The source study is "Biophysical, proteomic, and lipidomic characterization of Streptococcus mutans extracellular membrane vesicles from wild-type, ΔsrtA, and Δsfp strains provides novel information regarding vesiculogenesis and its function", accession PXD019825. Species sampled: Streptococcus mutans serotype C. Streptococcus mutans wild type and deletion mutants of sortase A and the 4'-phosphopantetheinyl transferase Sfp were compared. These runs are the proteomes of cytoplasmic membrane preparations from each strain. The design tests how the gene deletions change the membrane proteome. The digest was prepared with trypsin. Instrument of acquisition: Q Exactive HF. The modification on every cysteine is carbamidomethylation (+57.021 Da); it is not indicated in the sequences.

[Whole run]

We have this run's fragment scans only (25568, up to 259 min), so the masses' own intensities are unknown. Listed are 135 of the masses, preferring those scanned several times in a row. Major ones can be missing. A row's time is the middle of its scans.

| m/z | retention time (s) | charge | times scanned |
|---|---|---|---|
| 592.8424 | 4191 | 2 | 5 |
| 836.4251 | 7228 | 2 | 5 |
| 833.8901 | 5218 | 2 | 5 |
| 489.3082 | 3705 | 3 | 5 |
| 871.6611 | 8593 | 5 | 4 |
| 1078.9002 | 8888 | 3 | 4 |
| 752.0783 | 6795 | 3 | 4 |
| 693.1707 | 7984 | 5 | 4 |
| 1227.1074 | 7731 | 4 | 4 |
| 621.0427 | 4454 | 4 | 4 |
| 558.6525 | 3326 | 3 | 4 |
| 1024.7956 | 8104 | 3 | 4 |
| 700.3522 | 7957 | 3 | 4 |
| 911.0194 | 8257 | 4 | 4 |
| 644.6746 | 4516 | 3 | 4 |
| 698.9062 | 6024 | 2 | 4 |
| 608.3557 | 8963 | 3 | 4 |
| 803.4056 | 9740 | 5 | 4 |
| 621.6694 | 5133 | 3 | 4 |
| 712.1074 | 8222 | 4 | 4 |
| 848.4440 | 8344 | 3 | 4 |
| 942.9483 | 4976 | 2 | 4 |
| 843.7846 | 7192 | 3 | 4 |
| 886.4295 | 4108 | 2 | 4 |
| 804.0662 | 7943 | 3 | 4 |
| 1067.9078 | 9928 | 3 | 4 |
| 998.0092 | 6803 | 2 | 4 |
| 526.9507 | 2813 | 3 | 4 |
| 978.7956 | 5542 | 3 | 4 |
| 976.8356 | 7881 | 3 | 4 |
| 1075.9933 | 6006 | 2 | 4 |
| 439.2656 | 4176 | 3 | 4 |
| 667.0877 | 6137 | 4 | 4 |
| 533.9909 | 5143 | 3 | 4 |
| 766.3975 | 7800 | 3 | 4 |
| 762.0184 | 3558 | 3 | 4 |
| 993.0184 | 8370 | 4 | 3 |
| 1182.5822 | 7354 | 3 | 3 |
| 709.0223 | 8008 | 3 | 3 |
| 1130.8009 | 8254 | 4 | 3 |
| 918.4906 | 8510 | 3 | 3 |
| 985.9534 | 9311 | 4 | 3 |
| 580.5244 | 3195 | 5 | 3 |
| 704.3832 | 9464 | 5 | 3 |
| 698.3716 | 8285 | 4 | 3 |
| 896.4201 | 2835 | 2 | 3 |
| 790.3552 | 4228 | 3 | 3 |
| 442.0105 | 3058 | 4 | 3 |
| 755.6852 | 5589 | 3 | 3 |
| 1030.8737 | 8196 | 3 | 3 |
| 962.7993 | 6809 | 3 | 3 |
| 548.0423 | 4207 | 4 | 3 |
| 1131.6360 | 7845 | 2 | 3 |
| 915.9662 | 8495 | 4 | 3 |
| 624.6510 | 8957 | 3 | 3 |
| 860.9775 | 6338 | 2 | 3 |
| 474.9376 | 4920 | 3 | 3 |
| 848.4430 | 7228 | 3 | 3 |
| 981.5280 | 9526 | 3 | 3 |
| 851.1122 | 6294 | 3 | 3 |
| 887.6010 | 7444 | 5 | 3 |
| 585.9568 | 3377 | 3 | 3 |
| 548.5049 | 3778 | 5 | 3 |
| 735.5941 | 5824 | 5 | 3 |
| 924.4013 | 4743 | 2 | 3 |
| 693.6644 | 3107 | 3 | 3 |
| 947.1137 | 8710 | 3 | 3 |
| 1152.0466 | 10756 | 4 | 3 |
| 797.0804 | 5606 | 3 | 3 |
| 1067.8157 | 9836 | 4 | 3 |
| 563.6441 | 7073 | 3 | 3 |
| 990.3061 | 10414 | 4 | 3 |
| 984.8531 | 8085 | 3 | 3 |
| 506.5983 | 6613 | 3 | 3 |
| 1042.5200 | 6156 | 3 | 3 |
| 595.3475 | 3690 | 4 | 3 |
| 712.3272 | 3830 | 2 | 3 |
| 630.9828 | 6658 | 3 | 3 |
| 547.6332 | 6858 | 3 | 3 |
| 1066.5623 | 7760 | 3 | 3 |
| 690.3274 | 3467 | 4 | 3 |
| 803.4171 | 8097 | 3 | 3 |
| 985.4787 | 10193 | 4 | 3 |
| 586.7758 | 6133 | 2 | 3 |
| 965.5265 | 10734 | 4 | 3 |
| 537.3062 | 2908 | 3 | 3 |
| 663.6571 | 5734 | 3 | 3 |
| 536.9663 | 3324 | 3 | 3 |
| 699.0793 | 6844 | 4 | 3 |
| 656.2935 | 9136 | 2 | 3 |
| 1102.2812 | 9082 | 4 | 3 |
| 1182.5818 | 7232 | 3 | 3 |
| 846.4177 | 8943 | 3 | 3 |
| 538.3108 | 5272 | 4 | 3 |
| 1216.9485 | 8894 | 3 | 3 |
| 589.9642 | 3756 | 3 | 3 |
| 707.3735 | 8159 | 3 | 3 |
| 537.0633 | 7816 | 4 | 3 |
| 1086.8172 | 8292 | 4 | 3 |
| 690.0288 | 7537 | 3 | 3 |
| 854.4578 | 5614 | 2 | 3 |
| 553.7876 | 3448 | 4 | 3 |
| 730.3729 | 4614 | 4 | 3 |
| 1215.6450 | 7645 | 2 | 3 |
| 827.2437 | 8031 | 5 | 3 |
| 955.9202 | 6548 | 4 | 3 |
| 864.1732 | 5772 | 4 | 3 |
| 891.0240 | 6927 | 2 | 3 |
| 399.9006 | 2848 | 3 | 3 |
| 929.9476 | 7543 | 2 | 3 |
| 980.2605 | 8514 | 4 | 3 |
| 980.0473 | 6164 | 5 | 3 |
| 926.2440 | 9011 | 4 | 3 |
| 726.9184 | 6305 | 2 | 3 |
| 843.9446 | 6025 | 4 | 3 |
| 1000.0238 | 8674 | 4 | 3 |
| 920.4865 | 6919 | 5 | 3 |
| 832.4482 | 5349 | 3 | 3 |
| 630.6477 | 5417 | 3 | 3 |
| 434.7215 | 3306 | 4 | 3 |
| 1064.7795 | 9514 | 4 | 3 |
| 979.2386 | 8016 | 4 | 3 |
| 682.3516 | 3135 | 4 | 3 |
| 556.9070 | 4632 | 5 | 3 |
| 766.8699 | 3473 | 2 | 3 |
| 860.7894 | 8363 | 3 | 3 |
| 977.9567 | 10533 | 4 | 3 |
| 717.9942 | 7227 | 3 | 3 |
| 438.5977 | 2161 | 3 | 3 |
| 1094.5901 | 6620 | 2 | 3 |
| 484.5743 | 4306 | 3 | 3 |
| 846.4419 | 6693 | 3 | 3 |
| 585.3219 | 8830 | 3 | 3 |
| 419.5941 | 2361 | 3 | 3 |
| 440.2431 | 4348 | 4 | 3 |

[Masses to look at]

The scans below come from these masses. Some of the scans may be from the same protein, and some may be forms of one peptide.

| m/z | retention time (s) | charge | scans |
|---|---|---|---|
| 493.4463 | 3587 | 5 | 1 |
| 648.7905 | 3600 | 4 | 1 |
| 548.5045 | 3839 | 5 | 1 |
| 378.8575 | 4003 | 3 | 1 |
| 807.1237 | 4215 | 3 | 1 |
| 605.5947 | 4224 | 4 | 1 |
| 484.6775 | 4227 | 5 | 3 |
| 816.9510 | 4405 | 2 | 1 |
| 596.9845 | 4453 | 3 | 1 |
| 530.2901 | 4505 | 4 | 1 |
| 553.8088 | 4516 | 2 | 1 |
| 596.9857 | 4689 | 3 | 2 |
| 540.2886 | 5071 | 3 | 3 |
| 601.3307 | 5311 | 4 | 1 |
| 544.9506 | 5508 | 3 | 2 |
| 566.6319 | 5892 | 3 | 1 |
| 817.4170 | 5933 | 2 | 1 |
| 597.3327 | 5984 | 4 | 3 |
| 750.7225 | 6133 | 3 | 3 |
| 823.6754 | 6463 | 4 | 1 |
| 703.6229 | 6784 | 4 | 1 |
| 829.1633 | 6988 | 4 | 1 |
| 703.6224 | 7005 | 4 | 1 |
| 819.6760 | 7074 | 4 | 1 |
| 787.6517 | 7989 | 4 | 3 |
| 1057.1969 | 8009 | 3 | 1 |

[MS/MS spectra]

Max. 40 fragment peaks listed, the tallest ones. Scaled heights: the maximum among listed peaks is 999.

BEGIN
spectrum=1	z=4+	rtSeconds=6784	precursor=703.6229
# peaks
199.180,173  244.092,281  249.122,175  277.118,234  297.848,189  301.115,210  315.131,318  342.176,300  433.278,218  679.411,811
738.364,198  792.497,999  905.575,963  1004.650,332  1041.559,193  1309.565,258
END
First choice: LADQAYDFVRDAAANDAVILFVGTKK
Probability: 60%
Next best: another sequence or form (40%)
Source protein: Small ribosomal subunit protein uS2 (rpsB, Q8DS11), if the peptide is right
Ion assignments: 244.092 is internal DQ | 301.115 is internal AND | 315.131 is internal ADQ | 433.278 is y_4 | 679.411 is y_6 | 792.497 is y_7 | 905.575 is y_8 | 1004.650 is y_9

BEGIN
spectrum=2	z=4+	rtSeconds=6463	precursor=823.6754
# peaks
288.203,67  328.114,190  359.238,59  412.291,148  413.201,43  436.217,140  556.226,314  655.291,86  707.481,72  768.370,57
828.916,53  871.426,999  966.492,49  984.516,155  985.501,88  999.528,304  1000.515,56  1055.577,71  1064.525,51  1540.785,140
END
First choice: KLGIPVVAM(ox)VDTNADPDDIDVIIPANDDAIR
Probability: 60%
Next best: another sequence or form (40%)
Source protein: Small ribosomal subunit protein uS2 (rpsB, Q8DS11), if the peptide is right
Ion assignments: 288.203 is y_2 | 328.114 is internal DPD | 359.238 is y_3 | 412.291 is b_4 | 436.217 is y_8^2 | 556.226 is internal PDDID | 655.291 is internal PDDIDV | 707.481 is b_7 | 871.426 is y_8 | 966.492 is y_9-H2O | 984.516 is y_9

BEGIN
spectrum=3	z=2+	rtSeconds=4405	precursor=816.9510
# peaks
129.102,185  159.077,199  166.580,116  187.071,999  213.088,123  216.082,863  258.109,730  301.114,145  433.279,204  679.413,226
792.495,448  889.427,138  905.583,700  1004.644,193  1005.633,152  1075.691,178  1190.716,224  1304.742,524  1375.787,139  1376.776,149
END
First choice: DAAANDAVILFVGTKK
Probability: 99%
Source protein: Small ribosomal subunit protein uS2 (rpsB, Q8DS11)
Ion assignments: 129.102 is y_1-H2O | 159.077 is a_2 | 187.071 is b_2 | 258.109 is b_3 | 301.114 is internal AND | 433.279 is y_4 | 679.413 is y_6 | 792.495 is y_7 | 905.583 is y_8 | 1004.644 is y_9 | 1075.691 is y_10 | 1190.716 is y_11 | 1304.742 is y_12 | 1375.787 is y_13

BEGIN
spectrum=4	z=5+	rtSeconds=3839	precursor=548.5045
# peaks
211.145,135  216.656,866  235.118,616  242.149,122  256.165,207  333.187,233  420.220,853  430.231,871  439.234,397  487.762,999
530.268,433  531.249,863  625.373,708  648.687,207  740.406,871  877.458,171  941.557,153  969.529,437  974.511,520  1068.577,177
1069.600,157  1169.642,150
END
First choice: none found

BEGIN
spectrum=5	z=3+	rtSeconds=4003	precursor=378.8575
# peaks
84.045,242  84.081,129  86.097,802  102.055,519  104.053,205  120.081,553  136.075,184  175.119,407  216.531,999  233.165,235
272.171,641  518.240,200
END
First choice: FLGGIEDMPR
Probability: 90%
Source protein: Small ribosomal subunit protein uS2 (rpsB, Q8DS11)
Ion assignments: 84.045 is immonium E-H2O | 86.097 is immonium L/I | 102.055 is immonium E | 104.053 is immonium M | 120.081 is immonium F | 175.119 is y_1 | 233.165 is a_2 | 272.171 is y_2 | 518.240 is y_4

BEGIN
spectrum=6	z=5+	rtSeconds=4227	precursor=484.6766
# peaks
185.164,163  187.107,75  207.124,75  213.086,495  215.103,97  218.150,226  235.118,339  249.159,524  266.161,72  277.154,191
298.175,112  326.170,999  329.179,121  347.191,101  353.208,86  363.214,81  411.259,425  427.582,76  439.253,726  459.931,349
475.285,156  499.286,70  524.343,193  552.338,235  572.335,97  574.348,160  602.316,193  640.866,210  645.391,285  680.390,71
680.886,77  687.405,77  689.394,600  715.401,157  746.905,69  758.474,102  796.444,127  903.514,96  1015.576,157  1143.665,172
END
First choice: IPDIIYIVDPHKEQIAVKEAK
Probability: 99%
Source protein: Small ribosomal subunit protein uS2 (rpsB, Q8DS11)
Ion assignments: 187.107 is internal VD-CO | 207.124 is internal PH-CO | 213.086 is internal PD | 215.103 is internal VD | 218.150 is y_2 | 235.118 is internal PH | 249.159 is internal IY-CO | 266.161 is internal HK | 277.154 is internal IY | 298.175 is a_3 | 326.170 is b_3 | 329.179 is y_3-H2O | 347.191 is y_3 | 363.214 is internal PHK | 411.259 is a_4 | 427.582 is y_11^3 | 439.253 is b_4 | 459.931 is y_12^3 | 475.285 is y_4 | 499.286 is y_9-H2O^2 | 524.343 is a_5 | 552.338 is b_5 | 572.335 is y_10^2 | 574.348 is y_5 | 602.316 is internal PDIIY | 640.866 is y_11^2 | 645.391 is y_6 | 680.390 is y_12-H2O^2 | 680.886 is y_12-NH3^2 | 687.405 is a_6 | 689.394 is y_12^2 | 715.401 is b_6 | 746.905 is y_13^2 | 758.474 is y_7 | 796.444 is y_14^2 | 1015.576 is y_9 | 1143.665 is y_10

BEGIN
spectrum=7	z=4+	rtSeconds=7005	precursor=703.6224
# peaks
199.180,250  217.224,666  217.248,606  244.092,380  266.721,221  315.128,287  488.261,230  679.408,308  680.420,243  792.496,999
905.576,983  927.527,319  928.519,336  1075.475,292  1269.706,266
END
Relative to scan 3, this peptide measures about 1178.57 Da heavier. The peaks in common include scan 3's y_6, y_7 and y_8.
First choice: LADQAYDFVRDAAANDAVILFVGTKK
Probability: 60%
Next best: another sequence or form (40%)
Source protein: Small ribosomal subunit protein uS2 (rpsB, Q8DS11), if the peptide is right
Ion assignments: 315.128 is internal ADQ | 679.408 is y_6 | 792.496 is y_7 | 905.576 is y_8

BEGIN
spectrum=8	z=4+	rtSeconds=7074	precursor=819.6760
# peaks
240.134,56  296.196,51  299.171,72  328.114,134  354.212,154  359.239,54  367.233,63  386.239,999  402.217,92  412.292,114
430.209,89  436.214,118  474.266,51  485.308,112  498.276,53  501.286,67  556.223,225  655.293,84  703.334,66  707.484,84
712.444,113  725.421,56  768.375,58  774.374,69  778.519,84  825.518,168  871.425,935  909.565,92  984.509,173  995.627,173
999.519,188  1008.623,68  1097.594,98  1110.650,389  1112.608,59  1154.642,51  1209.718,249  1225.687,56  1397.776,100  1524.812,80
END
First choice: KLGIPVVAMVDTNADPDDIDVIIPANDDAIR
Probability: 90%
Source protein: Small ribosomal subunit protein uS2 (rpsB, Q8DS11)
Ion assignments: 296.196 is b_6-NH3^2 | 328.114 is internal DPD | 359.239 is y_3 | 367.233 is internal GIPV | 412.292 is b_4 | 436.214 is y_8^2 | 474.266 is y_4 | 498.276 is internal PVVAM | 556.223 is internal PDDID | 655.293 is internal PDDIDV | 703.334 is y_6 | 707.484 is b_7 | 774.374 is y_7 | 778.519 is b_8 | 871.425 is y_8 | 909.565 is b_9 | 984.509 is y_9 | 1008.623 is b_10 | 1097.594 is y_10 | 1524.812 is b_15

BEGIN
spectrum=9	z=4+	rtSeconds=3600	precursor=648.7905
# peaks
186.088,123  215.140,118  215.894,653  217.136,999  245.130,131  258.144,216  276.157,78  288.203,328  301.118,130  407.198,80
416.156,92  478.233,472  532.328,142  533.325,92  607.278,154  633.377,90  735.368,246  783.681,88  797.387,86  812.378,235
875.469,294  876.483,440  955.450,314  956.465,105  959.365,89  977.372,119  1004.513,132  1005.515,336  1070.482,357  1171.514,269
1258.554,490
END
First choice: LMGQDYHSGMTLSTDGYKEAMEK
Probability: 90%
Source protein: Penicillin-binding protein 2b (pbp2b, Q8DVA0)
Ion assignments: 186.088 is internal GQ | 215.140 is internal TL | 217.136 is a_2 | 245.130 is b_2 | 258.144 is y_2-H2O | 276.157 is y_2 | 407.198 is y_3 | 416.156 is internal DYH | 478.233 is y_4 | 607.278 is y_5 | 735.368 is y_6 | 955.450 is y_8 | 1070.482 is y_9 | 1171.514 is y_10 | 1258.554 is y_11

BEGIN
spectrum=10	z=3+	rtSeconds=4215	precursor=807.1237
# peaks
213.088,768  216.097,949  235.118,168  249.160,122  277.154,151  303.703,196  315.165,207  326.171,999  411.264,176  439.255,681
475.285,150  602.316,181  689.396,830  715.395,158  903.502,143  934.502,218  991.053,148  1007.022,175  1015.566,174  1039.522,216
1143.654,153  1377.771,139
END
Same neutral mass as scan 6, at another charge and at about the same time. The peaks in common include scan 6's b_3, b_4, b_6, y_4, y_9, y_10 and y_12^2.
First choice: IPDIIYIVDPHKEQIAVKEAK
Probability: 90%
Source protein: Small ribosomal subunit protein uS2 (rpsB, Q8DS11)
Ion assignments: 235.118 is internal PH | 249.160 is internal IY-CO | 277.154 is internal IY | 326.171 is b_3 | 439.255 is b_4 | 475.285 is y_4 | 602.316 is internal PDIIY | 689.396 is y_12^2 | 715.395 is b_6 | 934.502 is y_16^2 | 991.053 is y_17^2 | 1015.566 is y_9 | 1143.654 is y_10 | 1377.771 is y_12

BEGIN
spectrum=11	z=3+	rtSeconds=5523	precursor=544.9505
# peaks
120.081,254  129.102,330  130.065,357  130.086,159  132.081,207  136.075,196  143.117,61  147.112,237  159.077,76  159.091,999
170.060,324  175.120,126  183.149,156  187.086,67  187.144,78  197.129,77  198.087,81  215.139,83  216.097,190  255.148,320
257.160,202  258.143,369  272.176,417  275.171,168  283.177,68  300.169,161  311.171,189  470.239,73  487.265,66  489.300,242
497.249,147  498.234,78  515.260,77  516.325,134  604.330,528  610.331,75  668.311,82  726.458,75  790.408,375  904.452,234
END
First choice: WLGGTLTNWDTIQK
Probability: 99%
Source protein: Small ribosomal subunit protein uS2 (rpsB, Q8DS11)
Ion assignments: 129.102 is y_1-H2O | 130.086 is y_1-NH3 | 147.112 is y_1 | 159.077 is internal GT | 159.091 is immonium W | 187.144 is internal TL-CO | 197.129 is internal TL-H2O | 198.087 is internal TN-H2O | 215.139 is internal TL | 216.097 is internal TN | 257.160 is y_2-H2O | 258.143 is y_2-NH3 | 272.176 is a_2 | 275.171 is y_2 | 300.169 is b_2 | 487.265 is a_5 | 489.300 is y_4 | 497.249 is b_5-H2O | 515.260 is b_5 | 604.330 is y_5 | 790.408 is y_6 | 904.452 is y_7

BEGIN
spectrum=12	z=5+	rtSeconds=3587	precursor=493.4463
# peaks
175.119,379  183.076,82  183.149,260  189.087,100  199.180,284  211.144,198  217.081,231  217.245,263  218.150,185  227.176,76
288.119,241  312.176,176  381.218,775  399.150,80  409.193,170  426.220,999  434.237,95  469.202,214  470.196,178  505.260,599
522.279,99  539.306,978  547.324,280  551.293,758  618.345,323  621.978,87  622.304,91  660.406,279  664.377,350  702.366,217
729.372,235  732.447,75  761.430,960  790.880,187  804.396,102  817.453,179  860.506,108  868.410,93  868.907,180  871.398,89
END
First choice: QASEAIKEEAERAGQYYINHR
Probability: 90%
Source protein: Small ribosomal subunit protein uS2 (rpsB, Q8DS11)
Ion assignments: 175.119 is y_1 | 183.076 is b_2-NH3 | 288.119 is internal ASE | 312.176 is y_2 | 399.150 is b_4-NH3 | 409.193 is y_3-NH3 | 426.220 is y_3 | 469.202 is b_5-H2O | 522.279 is y_4-NH3 | 539.306 is y_4 | 621.978 is y_15^3 | 702.366 is y_5 | 790.880 is b_15-H2O^2 | 868.410 is y_14^2 | 868.907 is y_14^2 iso1

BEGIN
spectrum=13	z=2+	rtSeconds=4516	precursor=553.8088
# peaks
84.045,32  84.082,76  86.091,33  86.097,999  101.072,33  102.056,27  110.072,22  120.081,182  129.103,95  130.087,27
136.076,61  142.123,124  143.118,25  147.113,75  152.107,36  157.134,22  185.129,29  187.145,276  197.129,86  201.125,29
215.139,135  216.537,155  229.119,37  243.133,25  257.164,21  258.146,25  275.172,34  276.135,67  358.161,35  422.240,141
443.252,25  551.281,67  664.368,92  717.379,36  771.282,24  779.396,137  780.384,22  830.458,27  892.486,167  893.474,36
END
First choice: LTLDLEFQK
Probability: 99%
Source protein: Penicillin-binding protein 2b (pbp2b, Q8DVA0)
Ion assignments: 84.045 is immonium E-H2O | 84.082 is immonium K-NH3 | 86.097 is immonium L/I | 101.072 is immonium Q | 102.056 is immonium E | 120.081 is immonium F | 129.103 is y_1-H2O | 130.087 is y_1-NH3 | 147.113 is y_1 | 187.145 is a_2 | 197.129 is b_2-H2O | 201.125 is internal LD-CO | 215.139 is b_2 | 229.119 is internal LD | 243.133 is internal LE | 257.164 is y_2-H2O | 258.146 is y_2-NH3 | 275.172 is y_2 | 276.135 is internal FQ | 358.161 is internal DLE | 422.240 is y_3 | 443.252 is b_4 | 551.281 is y_4 | 664.368 is y_5 | 779.396 is y_6 | 892.486 is y_7

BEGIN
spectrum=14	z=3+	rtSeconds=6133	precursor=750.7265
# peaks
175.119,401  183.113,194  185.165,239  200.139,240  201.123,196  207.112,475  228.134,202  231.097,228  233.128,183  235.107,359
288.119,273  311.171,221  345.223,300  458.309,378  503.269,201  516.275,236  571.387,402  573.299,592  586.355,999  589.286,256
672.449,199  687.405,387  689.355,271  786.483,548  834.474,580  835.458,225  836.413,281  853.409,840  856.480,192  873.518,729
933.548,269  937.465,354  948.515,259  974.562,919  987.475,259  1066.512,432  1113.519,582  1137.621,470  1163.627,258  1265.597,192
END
First choice: TGEVSSNALGAVTEVFTPGSVVK selected as M+1
Probability: 90%
Source protein: Penicillin-binding protein 2b (pbp2b, Q8DVA0)
Ion assignments: 228.134 is internal GAV | 288.119 is b_3 | 586.355 is y_6 | 687.405 is y_7 | 834.474 is y_8 | 933.548 is y_9 | 987.475 is b_11 | 1163.627 is y_11
Apparently also in the isolation window: KIFDFSDPYYTSNTLLAVR/3 at m/z 750.72, with 175.119 is y_1 | 345.223 is y_3 | 458.309 is y_4 | 786.483 is y_7 | 853.409 is b_7 | 873.518 is y_8 | 974.562 is y_9 | 1113.519 is b_9 | 1137.621 is y_10

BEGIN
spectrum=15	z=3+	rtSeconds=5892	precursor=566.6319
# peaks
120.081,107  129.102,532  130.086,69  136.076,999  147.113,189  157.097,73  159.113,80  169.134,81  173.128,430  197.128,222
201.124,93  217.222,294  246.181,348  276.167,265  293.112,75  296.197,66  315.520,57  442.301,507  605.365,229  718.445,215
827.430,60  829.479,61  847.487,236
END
First choice: LGMASDLYEIYPVVK
Probability: 99%
Source protein: Malonyl CoA-acyl carrier protein transacylase (fabD, Q8CWW8)
Ion assignments: 129.102 is y_1-H2O | 130.086 is y_1-NH3 | 136.076 is immonium Y | 147.113 is y_1 | 169.134 is internal PV-CO | 173.128 is y_3^2 | 197.128 is internal PV | 246.181 is y_2 | 293.112 is internal YE | 296.197 is internal PVV | 442.301 is y_4 | 605.365 is y_5 | 718.445 is y_6 | 829.479 is y_7-H2O | 847.487 is y_7

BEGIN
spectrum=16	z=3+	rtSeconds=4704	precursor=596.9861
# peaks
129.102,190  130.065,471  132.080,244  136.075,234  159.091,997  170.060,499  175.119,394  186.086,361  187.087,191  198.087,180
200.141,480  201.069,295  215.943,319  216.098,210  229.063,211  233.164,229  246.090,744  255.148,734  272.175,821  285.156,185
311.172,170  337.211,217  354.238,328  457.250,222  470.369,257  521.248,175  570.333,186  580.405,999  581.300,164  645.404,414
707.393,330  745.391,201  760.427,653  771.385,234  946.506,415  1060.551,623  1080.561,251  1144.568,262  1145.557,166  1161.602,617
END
Relative to scan 11, this peptide measures about 156.11 Da heavier. Moved by the same mass: that scan's y_4 to 645.404 (y_5 here), y_5 to 760.427 (y_6 here), y_6 to 946.506 (y_7 here), y_7 to 1060.551 (y_8 here).
First choice: WLGGTLTNWDTIQKR
Probability: 99%
Source protein: Small ribosomal subunit protein uS2 (rpsB, Q8DS11)
Ion assignments: 159.091 is immonium W | 175.119 is y_1 | 198.087 is internal GGT-H2O | 216.098 is internal GGT | 272.175 is a_2 | 581.300 is y_9^2 | 645.404 is y_5 | 745.391 is y_13^2 | 760.427 is y_6 | 946.506 is y_7 | 1060.551 is y_8 | 1144.568 is y_9-NH3 | 1161.602 is y_9

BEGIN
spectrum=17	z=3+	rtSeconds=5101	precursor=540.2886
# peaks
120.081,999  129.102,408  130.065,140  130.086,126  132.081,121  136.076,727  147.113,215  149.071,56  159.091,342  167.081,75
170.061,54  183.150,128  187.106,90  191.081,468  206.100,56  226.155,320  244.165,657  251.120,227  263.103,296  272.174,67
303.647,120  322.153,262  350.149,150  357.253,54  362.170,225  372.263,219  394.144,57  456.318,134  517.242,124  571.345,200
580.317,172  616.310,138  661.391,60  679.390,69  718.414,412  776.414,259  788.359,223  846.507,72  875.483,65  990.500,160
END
First choice: KQMEVDGIFDVLPK
Probability: 99%
Source protein: Small ribosomal subunit protein uS2 (rpsB, Q8DS11)
Ion assignments: 120.081 is b_2-H2O^2 | 129.102 is y_1-H2O | 130.086 is y_1-NH3 | 147.113 is y_1 | 226.155 is y_2-H2O | 244.165 is y_2 | 357.253 is y_3 | 362.170 is internal FDV | 456.318 is y_4 | 517.242 is b_4 | 571.345 is y_5 | 616.310 is b_5 | 718.414 is y_6 | 788.359 is b_7

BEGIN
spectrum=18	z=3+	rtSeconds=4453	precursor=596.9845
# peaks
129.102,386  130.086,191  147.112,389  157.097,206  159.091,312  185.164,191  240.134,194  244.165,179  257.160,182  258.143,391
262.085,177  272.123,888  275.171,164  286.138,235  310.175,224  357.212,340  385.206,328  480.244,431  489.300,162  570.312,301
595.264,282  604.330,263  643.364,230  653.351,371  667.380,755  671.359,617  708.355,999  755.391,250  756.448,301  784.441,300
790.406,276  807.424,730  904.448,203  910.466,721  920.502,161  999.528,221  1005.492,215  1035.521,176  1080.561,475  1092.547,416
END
Against scan 11, this peptide measures about 156.10 Da heavier. Recurring here: scan 11's y_1, y_2, y_4, y_5, y_6 and y_7. Moved by the same mass: that scan's b_5 to 671.359 (b_6 here).
First choice: RWLGGTLTNWDTIQK
Probability: 99%
Source protein: Small ribosomal subunit protein uS2 (rpsB, Q8DS11)
Ion assignments: 129.102 is y_1-H2O | 130.086 is y_1-NH3 | 147.112 is y_1 | 159.091 is immonium W | 257.160 is y_2-H2O | 258.143 is y_2-NH3 | 275.171 is y_2 | 489.300 is y_4 | 570.312 is b_5 | 604.330 is y_5 | 643.364 is a_6 | 653.351 is b_6-H2O | 671.359 is b_6 | 756.448 is a_7 | 784.441 is b_7 | 790.406 is y_6 | 904.448 is y_7 | 999.528 is b_9 | 1005.492 is y_8

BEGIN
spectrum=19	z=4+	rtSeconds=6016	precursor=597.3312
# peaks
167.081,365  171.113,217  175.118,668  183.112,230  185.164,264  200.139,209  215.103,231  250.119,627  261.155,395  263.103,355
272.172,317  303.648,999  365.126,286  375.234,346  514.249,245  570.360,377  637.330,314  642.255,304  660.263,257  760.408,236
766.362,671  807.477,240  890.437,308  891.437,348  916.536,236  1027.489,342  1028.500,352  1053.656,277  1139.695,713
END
First choice: QMEVDGIFDVLPKKEVALLNK
Probability: 60%
Next best: another sequence or form (40%)
Source protein: Small ribosomal subunit protein uS2 (rpsB, Q8DS11), if the peptide is right
Ion assignments: 261.155 is y_2 | 570.360 is y_10^2 | 642.255 is b_6-H2O | 660.263 is b_6 | 807.477 is y_14^2

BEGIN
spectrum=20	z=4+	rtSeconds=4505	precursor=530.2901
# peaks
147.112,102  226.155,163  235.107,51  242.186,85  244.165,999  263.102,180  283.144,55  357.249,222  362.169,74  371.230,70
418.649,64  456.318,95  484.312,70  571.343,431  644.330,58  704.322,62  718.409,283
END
Compared with scan 17, the neutral mass is about 499.29 Da heavier. Shared peaks include that scan's y_1, y_2, y_3, y_4, y_5 and y_6.
First choice: LKEIKQM(ox)EVDGIFDVLPK
Probability: 90%
Source protein: Small ribosomal subunit protein uS2 (rpsB, Q8DS11)
Ion assignments: 147.112 is y_1 | 226.155 is y_2-H2O | 235.107 is internal FD-CO | 242.186 is b_2 | 244.165 is y_2 | 263.102 is internal FD | 357.249 is y_3 | 362.169 is internal FDV | 371.230 is b_3 | 456.318 is y_4 | 484.312 is b_4 | 571.343 is y_5 | 644.330 is b_11^2 | 718.409 is y_6

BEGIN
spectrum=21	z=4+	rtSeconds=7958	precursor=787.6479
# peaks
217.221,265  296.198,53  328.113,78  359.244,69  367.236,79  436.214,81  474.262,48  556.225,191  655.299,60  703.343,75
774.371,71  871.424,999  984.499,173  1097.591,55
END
Compared with scan 8, this peptide measures about 128.11 Da lighter. Recurring here: that scan's y_3, y_4, y_6, y_7, y_8, y_8^2, y_9 and y_10.
First choice: LGIPVVAMVDTNADPDDIDVIIPANDDAIR
Probability: 60%
Next best: another sequence or form (40%)
Source protein: Small ribosomal subunit protein uS2 (rpsB, Q8DS11), if the peptide is right
Ion assignments: 296.198 is internal PVV | 328.113 is internal DPD | 359.244 is y_3 | 436.214 is y_8^2 | 474.262 is y_4 | 556.225 is internal PDDID | 703.343 is y_6 | 774.371 is y_7 | 871.424 is y_8 | 984.499 is y_9 | 1097.591 is y_10

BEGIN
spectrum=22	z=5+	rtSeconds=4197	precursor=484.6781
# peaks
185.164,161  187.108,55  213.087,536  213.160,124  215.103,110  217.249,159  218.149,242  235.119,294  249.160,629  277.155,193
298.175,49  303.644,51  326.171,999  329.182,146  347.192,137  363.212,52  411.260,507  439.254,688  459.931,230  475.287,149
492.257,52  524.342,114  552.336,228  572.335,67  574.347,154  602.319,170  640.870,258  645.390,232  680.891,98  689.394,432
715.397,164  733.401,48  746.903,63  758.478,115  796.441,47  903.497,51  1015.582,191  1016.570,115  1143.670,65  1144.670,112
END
Same neutral mass as scan 10, at another charge and at about the same time. Recurring here: scan 10's b_3, b_4, b_6, y_4, y_9, y_10 and y_12^2.
First choice: IPDIIYIVDPHKEQIAVKEAK
Probability: 99%
Source protein: Small ribosomal subunit protein uS2 (rpsB, Q8DS11)
Ion assignments: 185.164 is internal IV-CO | 187.108 is internal VD-CO | 213.087 is internal PD | 213.160 is internal IV | 215.103 is internal VD | 218.149 is y_2 | 235.119 is internal PH | 249.160 is internal IY-CO | 277.155 is internal IY | 298.175 is a_3 | 326.171 is b_3 | 329.182 is y_3-H2O | 347.192 is y_3 | 363.212 is internal PHK | 411.260 is a_4 | 439.254 is b_4 | 459.931 is y_12^3 | 475.287 is y_4 | 492.257 is internal PHKE | 524.342 is a_5 | 552.336 is b_5 | 572.335 is y_10^2 | 602.319 is internal PDIIY | 640.870 is y_11^2 | 645.390 is y_6 | 689.394 is y_12^2 | 715.397 is b_6 | 733.401 is internal PHKEQI | 746.903 is y_13^2 | 758.478 is y_7 | 796.441 is y_14^2 | 1015.582 is y_9 | 1143.670 is y_10

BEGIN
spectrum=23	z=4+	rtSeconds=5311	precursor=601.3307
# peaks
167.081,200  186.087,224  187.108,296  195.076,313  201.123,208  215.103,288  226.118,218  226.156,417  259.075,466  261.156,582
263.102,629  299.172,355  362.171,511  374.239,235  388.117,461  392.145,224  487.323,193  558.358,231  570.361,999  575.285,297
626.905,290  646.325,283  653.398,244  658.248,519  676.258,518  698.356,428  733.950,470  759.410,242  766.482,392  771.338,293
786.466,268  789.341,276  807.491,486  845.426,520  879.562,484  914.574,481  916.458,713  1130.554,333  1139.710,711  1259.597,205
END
First choice: QM(ox)EVDGIFDVLPKKEVALLNK
Probability: 99%
Source protein: Small ribosomal subunit protein uS2 (rpsB, Q8DS11)
Ion assignments: 187.108 is internal VD-CO | 215.103 is internal VD | 226.156 is internal PK | 259.075 is b_2-NH3 | 261.156 is y_2 | 263.102 is internal FD | 362.171 is internal FDV | 374.239 is y_3 | 388.117 is b_3-NH3 | 487.323 is y_4 | 558.358 is y_5 | 570.361 is y_10^2 | 626.905 is y_11^2 | 653.398 is internal PKKEVA | 658.248 is b_6-H2O | 676.258 is b_6 | 733.950 is y_13^2 | 771.338 is b_7-H2O | 786.466 is y_7 | 789.341 is b_7 | 807.491 is y_14^2 | 914.574 is y_8 | 1139.710 is y_10
Apparently also in the isolation window: NALVFEDVAFSVEHAR/3 at m/z 601.97, with 186.087 is b_2 | 299.172 is b_3 | 698.356 is y_6 | 845.426 is y_7 | 916.458 is y_8 | 1130.554 is y_10 | 1259.597 is y_11

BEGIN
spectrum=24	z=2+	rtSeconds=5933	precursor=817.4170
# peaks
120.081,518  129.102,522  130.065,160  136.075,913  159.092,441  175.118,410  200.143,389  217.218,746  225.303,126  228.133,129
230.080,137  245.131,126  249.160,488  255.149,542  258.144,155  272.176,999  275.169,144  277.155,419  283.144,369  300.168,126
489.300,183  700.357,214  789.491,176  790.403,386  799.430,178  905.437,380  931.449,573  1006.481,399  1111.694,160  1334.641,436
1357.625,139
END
Relative to scan 11, this peptide measures about 0.99 Da heavier. Shared peaks include scan 11's b_2, y_2, y_4 and y_6. Shifted by that mass: scan 11's y_7 to 905.437.
First choice: WLGGTLTN(deam)WDTIQK
Probability: 90%
Source protein: Small ribosomal subunit protein uS2 (rpsB, Q8DS11)
Ion assignments: 129.102 is y_1-H2O | 159.092 is immonium W | 228.133 is internal LGG | 258.144 is y_2-NH3 | 272.176 is a_2 | 275.169 is y_2 | 300.168 is b_2 | 489.300 is y_4 | 790.403 is y_6 | 905.437 is y_7 | 1006.481 is y_8 | 1334.641 is y_12

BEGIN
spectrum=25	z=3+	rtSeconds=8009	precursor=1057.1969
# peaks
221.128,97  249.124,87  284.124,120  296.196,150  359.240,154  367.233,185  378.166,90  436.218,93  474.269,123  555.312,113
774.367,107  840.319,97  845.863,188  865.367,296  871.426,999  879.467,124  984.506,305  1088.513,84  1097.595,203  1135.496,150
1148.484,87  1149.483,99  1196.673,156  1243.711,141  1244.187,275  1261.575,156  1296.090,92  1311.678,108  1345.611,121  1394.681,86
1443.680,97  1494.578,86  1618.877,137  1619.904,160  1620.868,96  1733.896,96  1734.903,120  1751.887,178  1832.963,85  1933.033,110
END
First choice: LGIPVVAMVDTNADPDDIDVIIPANDDAIR + a sodium ion in place of a proton (+21.982 Da) (site open)
Probability: 40%
Next best: another sequence or form (60%)
Source protein: Small ribosomal subunit protein uS2 (rpsB, Q8DS11), if the peptide is right
Ion assignments: 296.196 is internal PVV | 359.240 is y_3 | 367.233 is internal GIPV | 436.218 is y_8^2 | 474.269 is y_4 | 774.367 is y_7 | 871.426 is y_8 | 984.506 is y_9 | 1097.595 is y_10 | 1196.673 is y_11 | 1296.090 is y_24^2 | 1311.678 is y_12 | 1345.611 is y_25^2 | 1443.680 is y_27^2 | 1733.896 is y_16-H2O | 1734.903 is y_16-H2O iso1 | 1751.887 is y_16

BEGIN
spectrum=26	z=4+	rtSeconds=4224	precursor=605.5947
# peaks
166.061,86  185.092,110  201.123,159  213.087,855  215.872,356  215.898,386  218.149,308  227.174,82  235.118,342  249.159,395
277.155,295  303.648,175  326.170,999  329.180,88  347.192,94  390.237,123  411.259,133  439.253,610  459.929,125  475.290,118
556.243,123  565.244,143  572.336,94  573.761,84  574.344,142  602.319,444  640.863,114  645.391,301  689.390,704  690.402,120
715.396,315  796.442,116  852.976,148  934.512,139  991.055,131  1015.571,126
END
The same neutral mass as scan 10, in a different charge state and at about the same time. The peaks in common include that scan's b_3, b_4, b_6, y_4, y_9, y_12^2, y_16^2 and y_17^2.
First choice: IPDIIYIVDPHKEQIAVKEAK
Probability: 99%
Source protein: Small ribosomal subunit protein uS2 (rpsB, Q8DS11)
Ion assignments: 185.092 is internal PD-CO | 201.123 is y_2-NH3 | 213.087 is internal PD | 218.149 is y_2 | 227.174 is internal II | 235.118 is internal PH | 249.159 is internal IY-CO | 277.155 is internal IY | 326.170 is b_3 | 329.180 is y_3-H2O | 347.192 is y_3 | 390.237 is internal IIY | 411.259 is a_4 | 439.253 is b_4 | 459.929 is y_12^3 | 475.290 is y_4 | 572.336 is y_10^2 | 602.319 is internal PDIIY | 640.863 is y_11^2 | 645.391 is y_6 | 689.390 is y_12^2 | 715.396 is b_6 | 796.442 is y_14^2 | 852.976 is y_15^2 | 934.512 is y_16^2 | 991.055 is y_17^2 | 1015.571 is y_9

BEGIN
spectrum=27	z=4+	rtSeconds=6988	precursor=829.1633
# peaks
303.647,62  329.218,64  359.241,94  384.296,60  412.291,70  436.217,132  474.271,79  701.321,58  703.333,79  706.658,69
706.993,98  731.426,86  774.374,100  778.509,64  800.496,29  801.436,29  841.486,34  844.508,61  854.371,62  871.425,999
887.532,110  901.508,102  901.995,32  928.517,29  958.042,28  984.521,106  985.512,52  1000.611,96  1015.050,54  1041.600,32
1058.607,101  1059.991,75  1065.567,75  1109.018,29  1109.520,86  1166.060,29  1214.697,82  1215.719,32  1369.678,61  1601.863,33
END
First choice: KLGIPVVAMVDTNADPDDIDVIIPANDDAIR with a calcium ion in place of two protons (+37.947 Da); the site is not settled
Probability: 40%
Next best: another sequence or form (60%)
Source protein: Small ribosomal subunit protein uS2 (rpsB, Q8DS11), if the peptide is right
Ion assignments: 359.241 is y_3 | 384.296 is a_4 | 412.291 is b_4 | 436.217 is y_8^2 | 474.271 is y_4 | 703.333 is y_6 | 774.374 is y_7 | 778.509 is b_8 | 871.425 is y_8 | 984.521 is y_9 | 1109.018 is b_21^2

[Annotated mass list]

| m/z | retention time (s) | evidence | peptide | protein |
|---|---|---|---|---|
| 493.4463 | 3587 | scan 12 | QASEAIKEEAERAGQYYINHR | rpsB |
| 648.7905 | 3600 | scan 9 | LMGQDYHSGMTLSTDGYKEAMEK | pbp2b |
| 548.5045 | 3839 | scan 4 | not assigned | - |
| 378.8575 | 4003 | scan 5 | FLGGIEDMPR | rpsB |
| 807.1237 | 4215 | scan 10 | IPDIIYIVDPHKEQIAVKEAK | rpsB |
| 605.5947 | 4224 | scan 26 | IPDIIYIVDPHKEQIAVKEAK | rpsB |
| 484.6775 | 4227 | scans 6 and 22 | IPDIIYIVDPHKEQIAVKEAK | rpsB |
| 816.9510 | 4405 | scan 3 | DAAANDAVILFVGTKK | rpsB |
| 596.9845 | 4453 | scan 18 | RWLGGTLTNWDTIQK | rpsB |
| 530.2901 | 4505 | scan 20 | LKEIKQM(ox)EVDGIFDVLPK | rpsB |
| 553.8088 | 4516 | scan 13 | LTLDLEFQK | pbp2b |
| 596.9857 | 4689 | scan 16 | WLGGTLTNWDTIQKR | rpsB |
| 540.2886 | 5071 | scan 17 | KQMEVDGIFDVLPK | rpsB |
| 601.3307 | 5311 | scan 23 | QM(ox)EVDGIFDVLPKKEVALLNK | rpsB |
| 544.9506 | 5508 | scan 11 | WLGGTLTNWDTIQK | rpsB |
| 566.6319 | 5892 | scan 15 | LGMASDLYEIYPVVK | fabD |
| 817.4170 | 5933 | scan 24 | WLGGTLTN(deam)WDTIQK | rpsB |
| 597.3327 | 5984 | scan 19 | QMEVDGIFDVLPKKEVALLNK (uncertain) | rpsB, if the peptide is right |
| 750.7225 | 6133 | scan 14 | TGEVSSNALGAVTEVFTPGSVVK selected as M+1 | pbp2b |
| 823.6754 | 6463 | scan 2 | KLGIPVVAM(ox)VDTNADPDDIDVIIPANDDAIR (uncertain) | rpsB, if the peptide is right |
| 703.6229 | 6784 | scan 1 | LADQAYDFVRDAAANDAVILFVGTKK (uncertain) | rpsB, if the peptide is right |
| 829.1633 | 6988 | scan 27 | KLGIPVVAMVDTNADPDDIDVIIPANDDAIR and a calcium ion in place of two protons (+37.947 Da), position not fixed by the fragments (only a guess) | rpsB, if the peptide is right |
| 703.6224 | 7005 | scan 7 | LADQAYDFVRDAAANDAVILFVGTKK (uncertain) | rpsB, if the peptide is right |
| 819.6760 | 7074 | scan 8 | KLGIPVVAMVDTNADPDDIDVIIPANDDAIR | rpsB |
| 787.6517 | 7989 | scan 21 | LGIPVVAMVDTNADPDDIDVIIPANDDAIR (uncertain) | rpsB, if the peptide is right |
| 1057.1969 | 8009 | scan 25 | LGIPVVAMVDTNADPDDIDVIIPANDDAIR + a sodium ion in place of a proton (+21.982 Da) (site open) (only a guess) | rpsB, if the peptide is right |

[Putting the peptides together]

- Scans 3, 5, 6, 8, 10, 11, 12, 16, 17, 18, 20, 22, 23, 24 and 26: 11 peptides of Small ribosomal subunit protein uS2 (rpsB, Q8DS11). These scans cover residues 59-110, 114-139 and 147-208 of its 261 residues. Scans 1, 2, 7, 19, 21, 25 and 27 may belong here too.
- Scans 9, 13 and 14: 3 peptides of Penicillin-binding protein 2b (pbp2b, Q8DVA0). These scans cover residues 320-328, 377-399 and 463-485 of its 692 residues.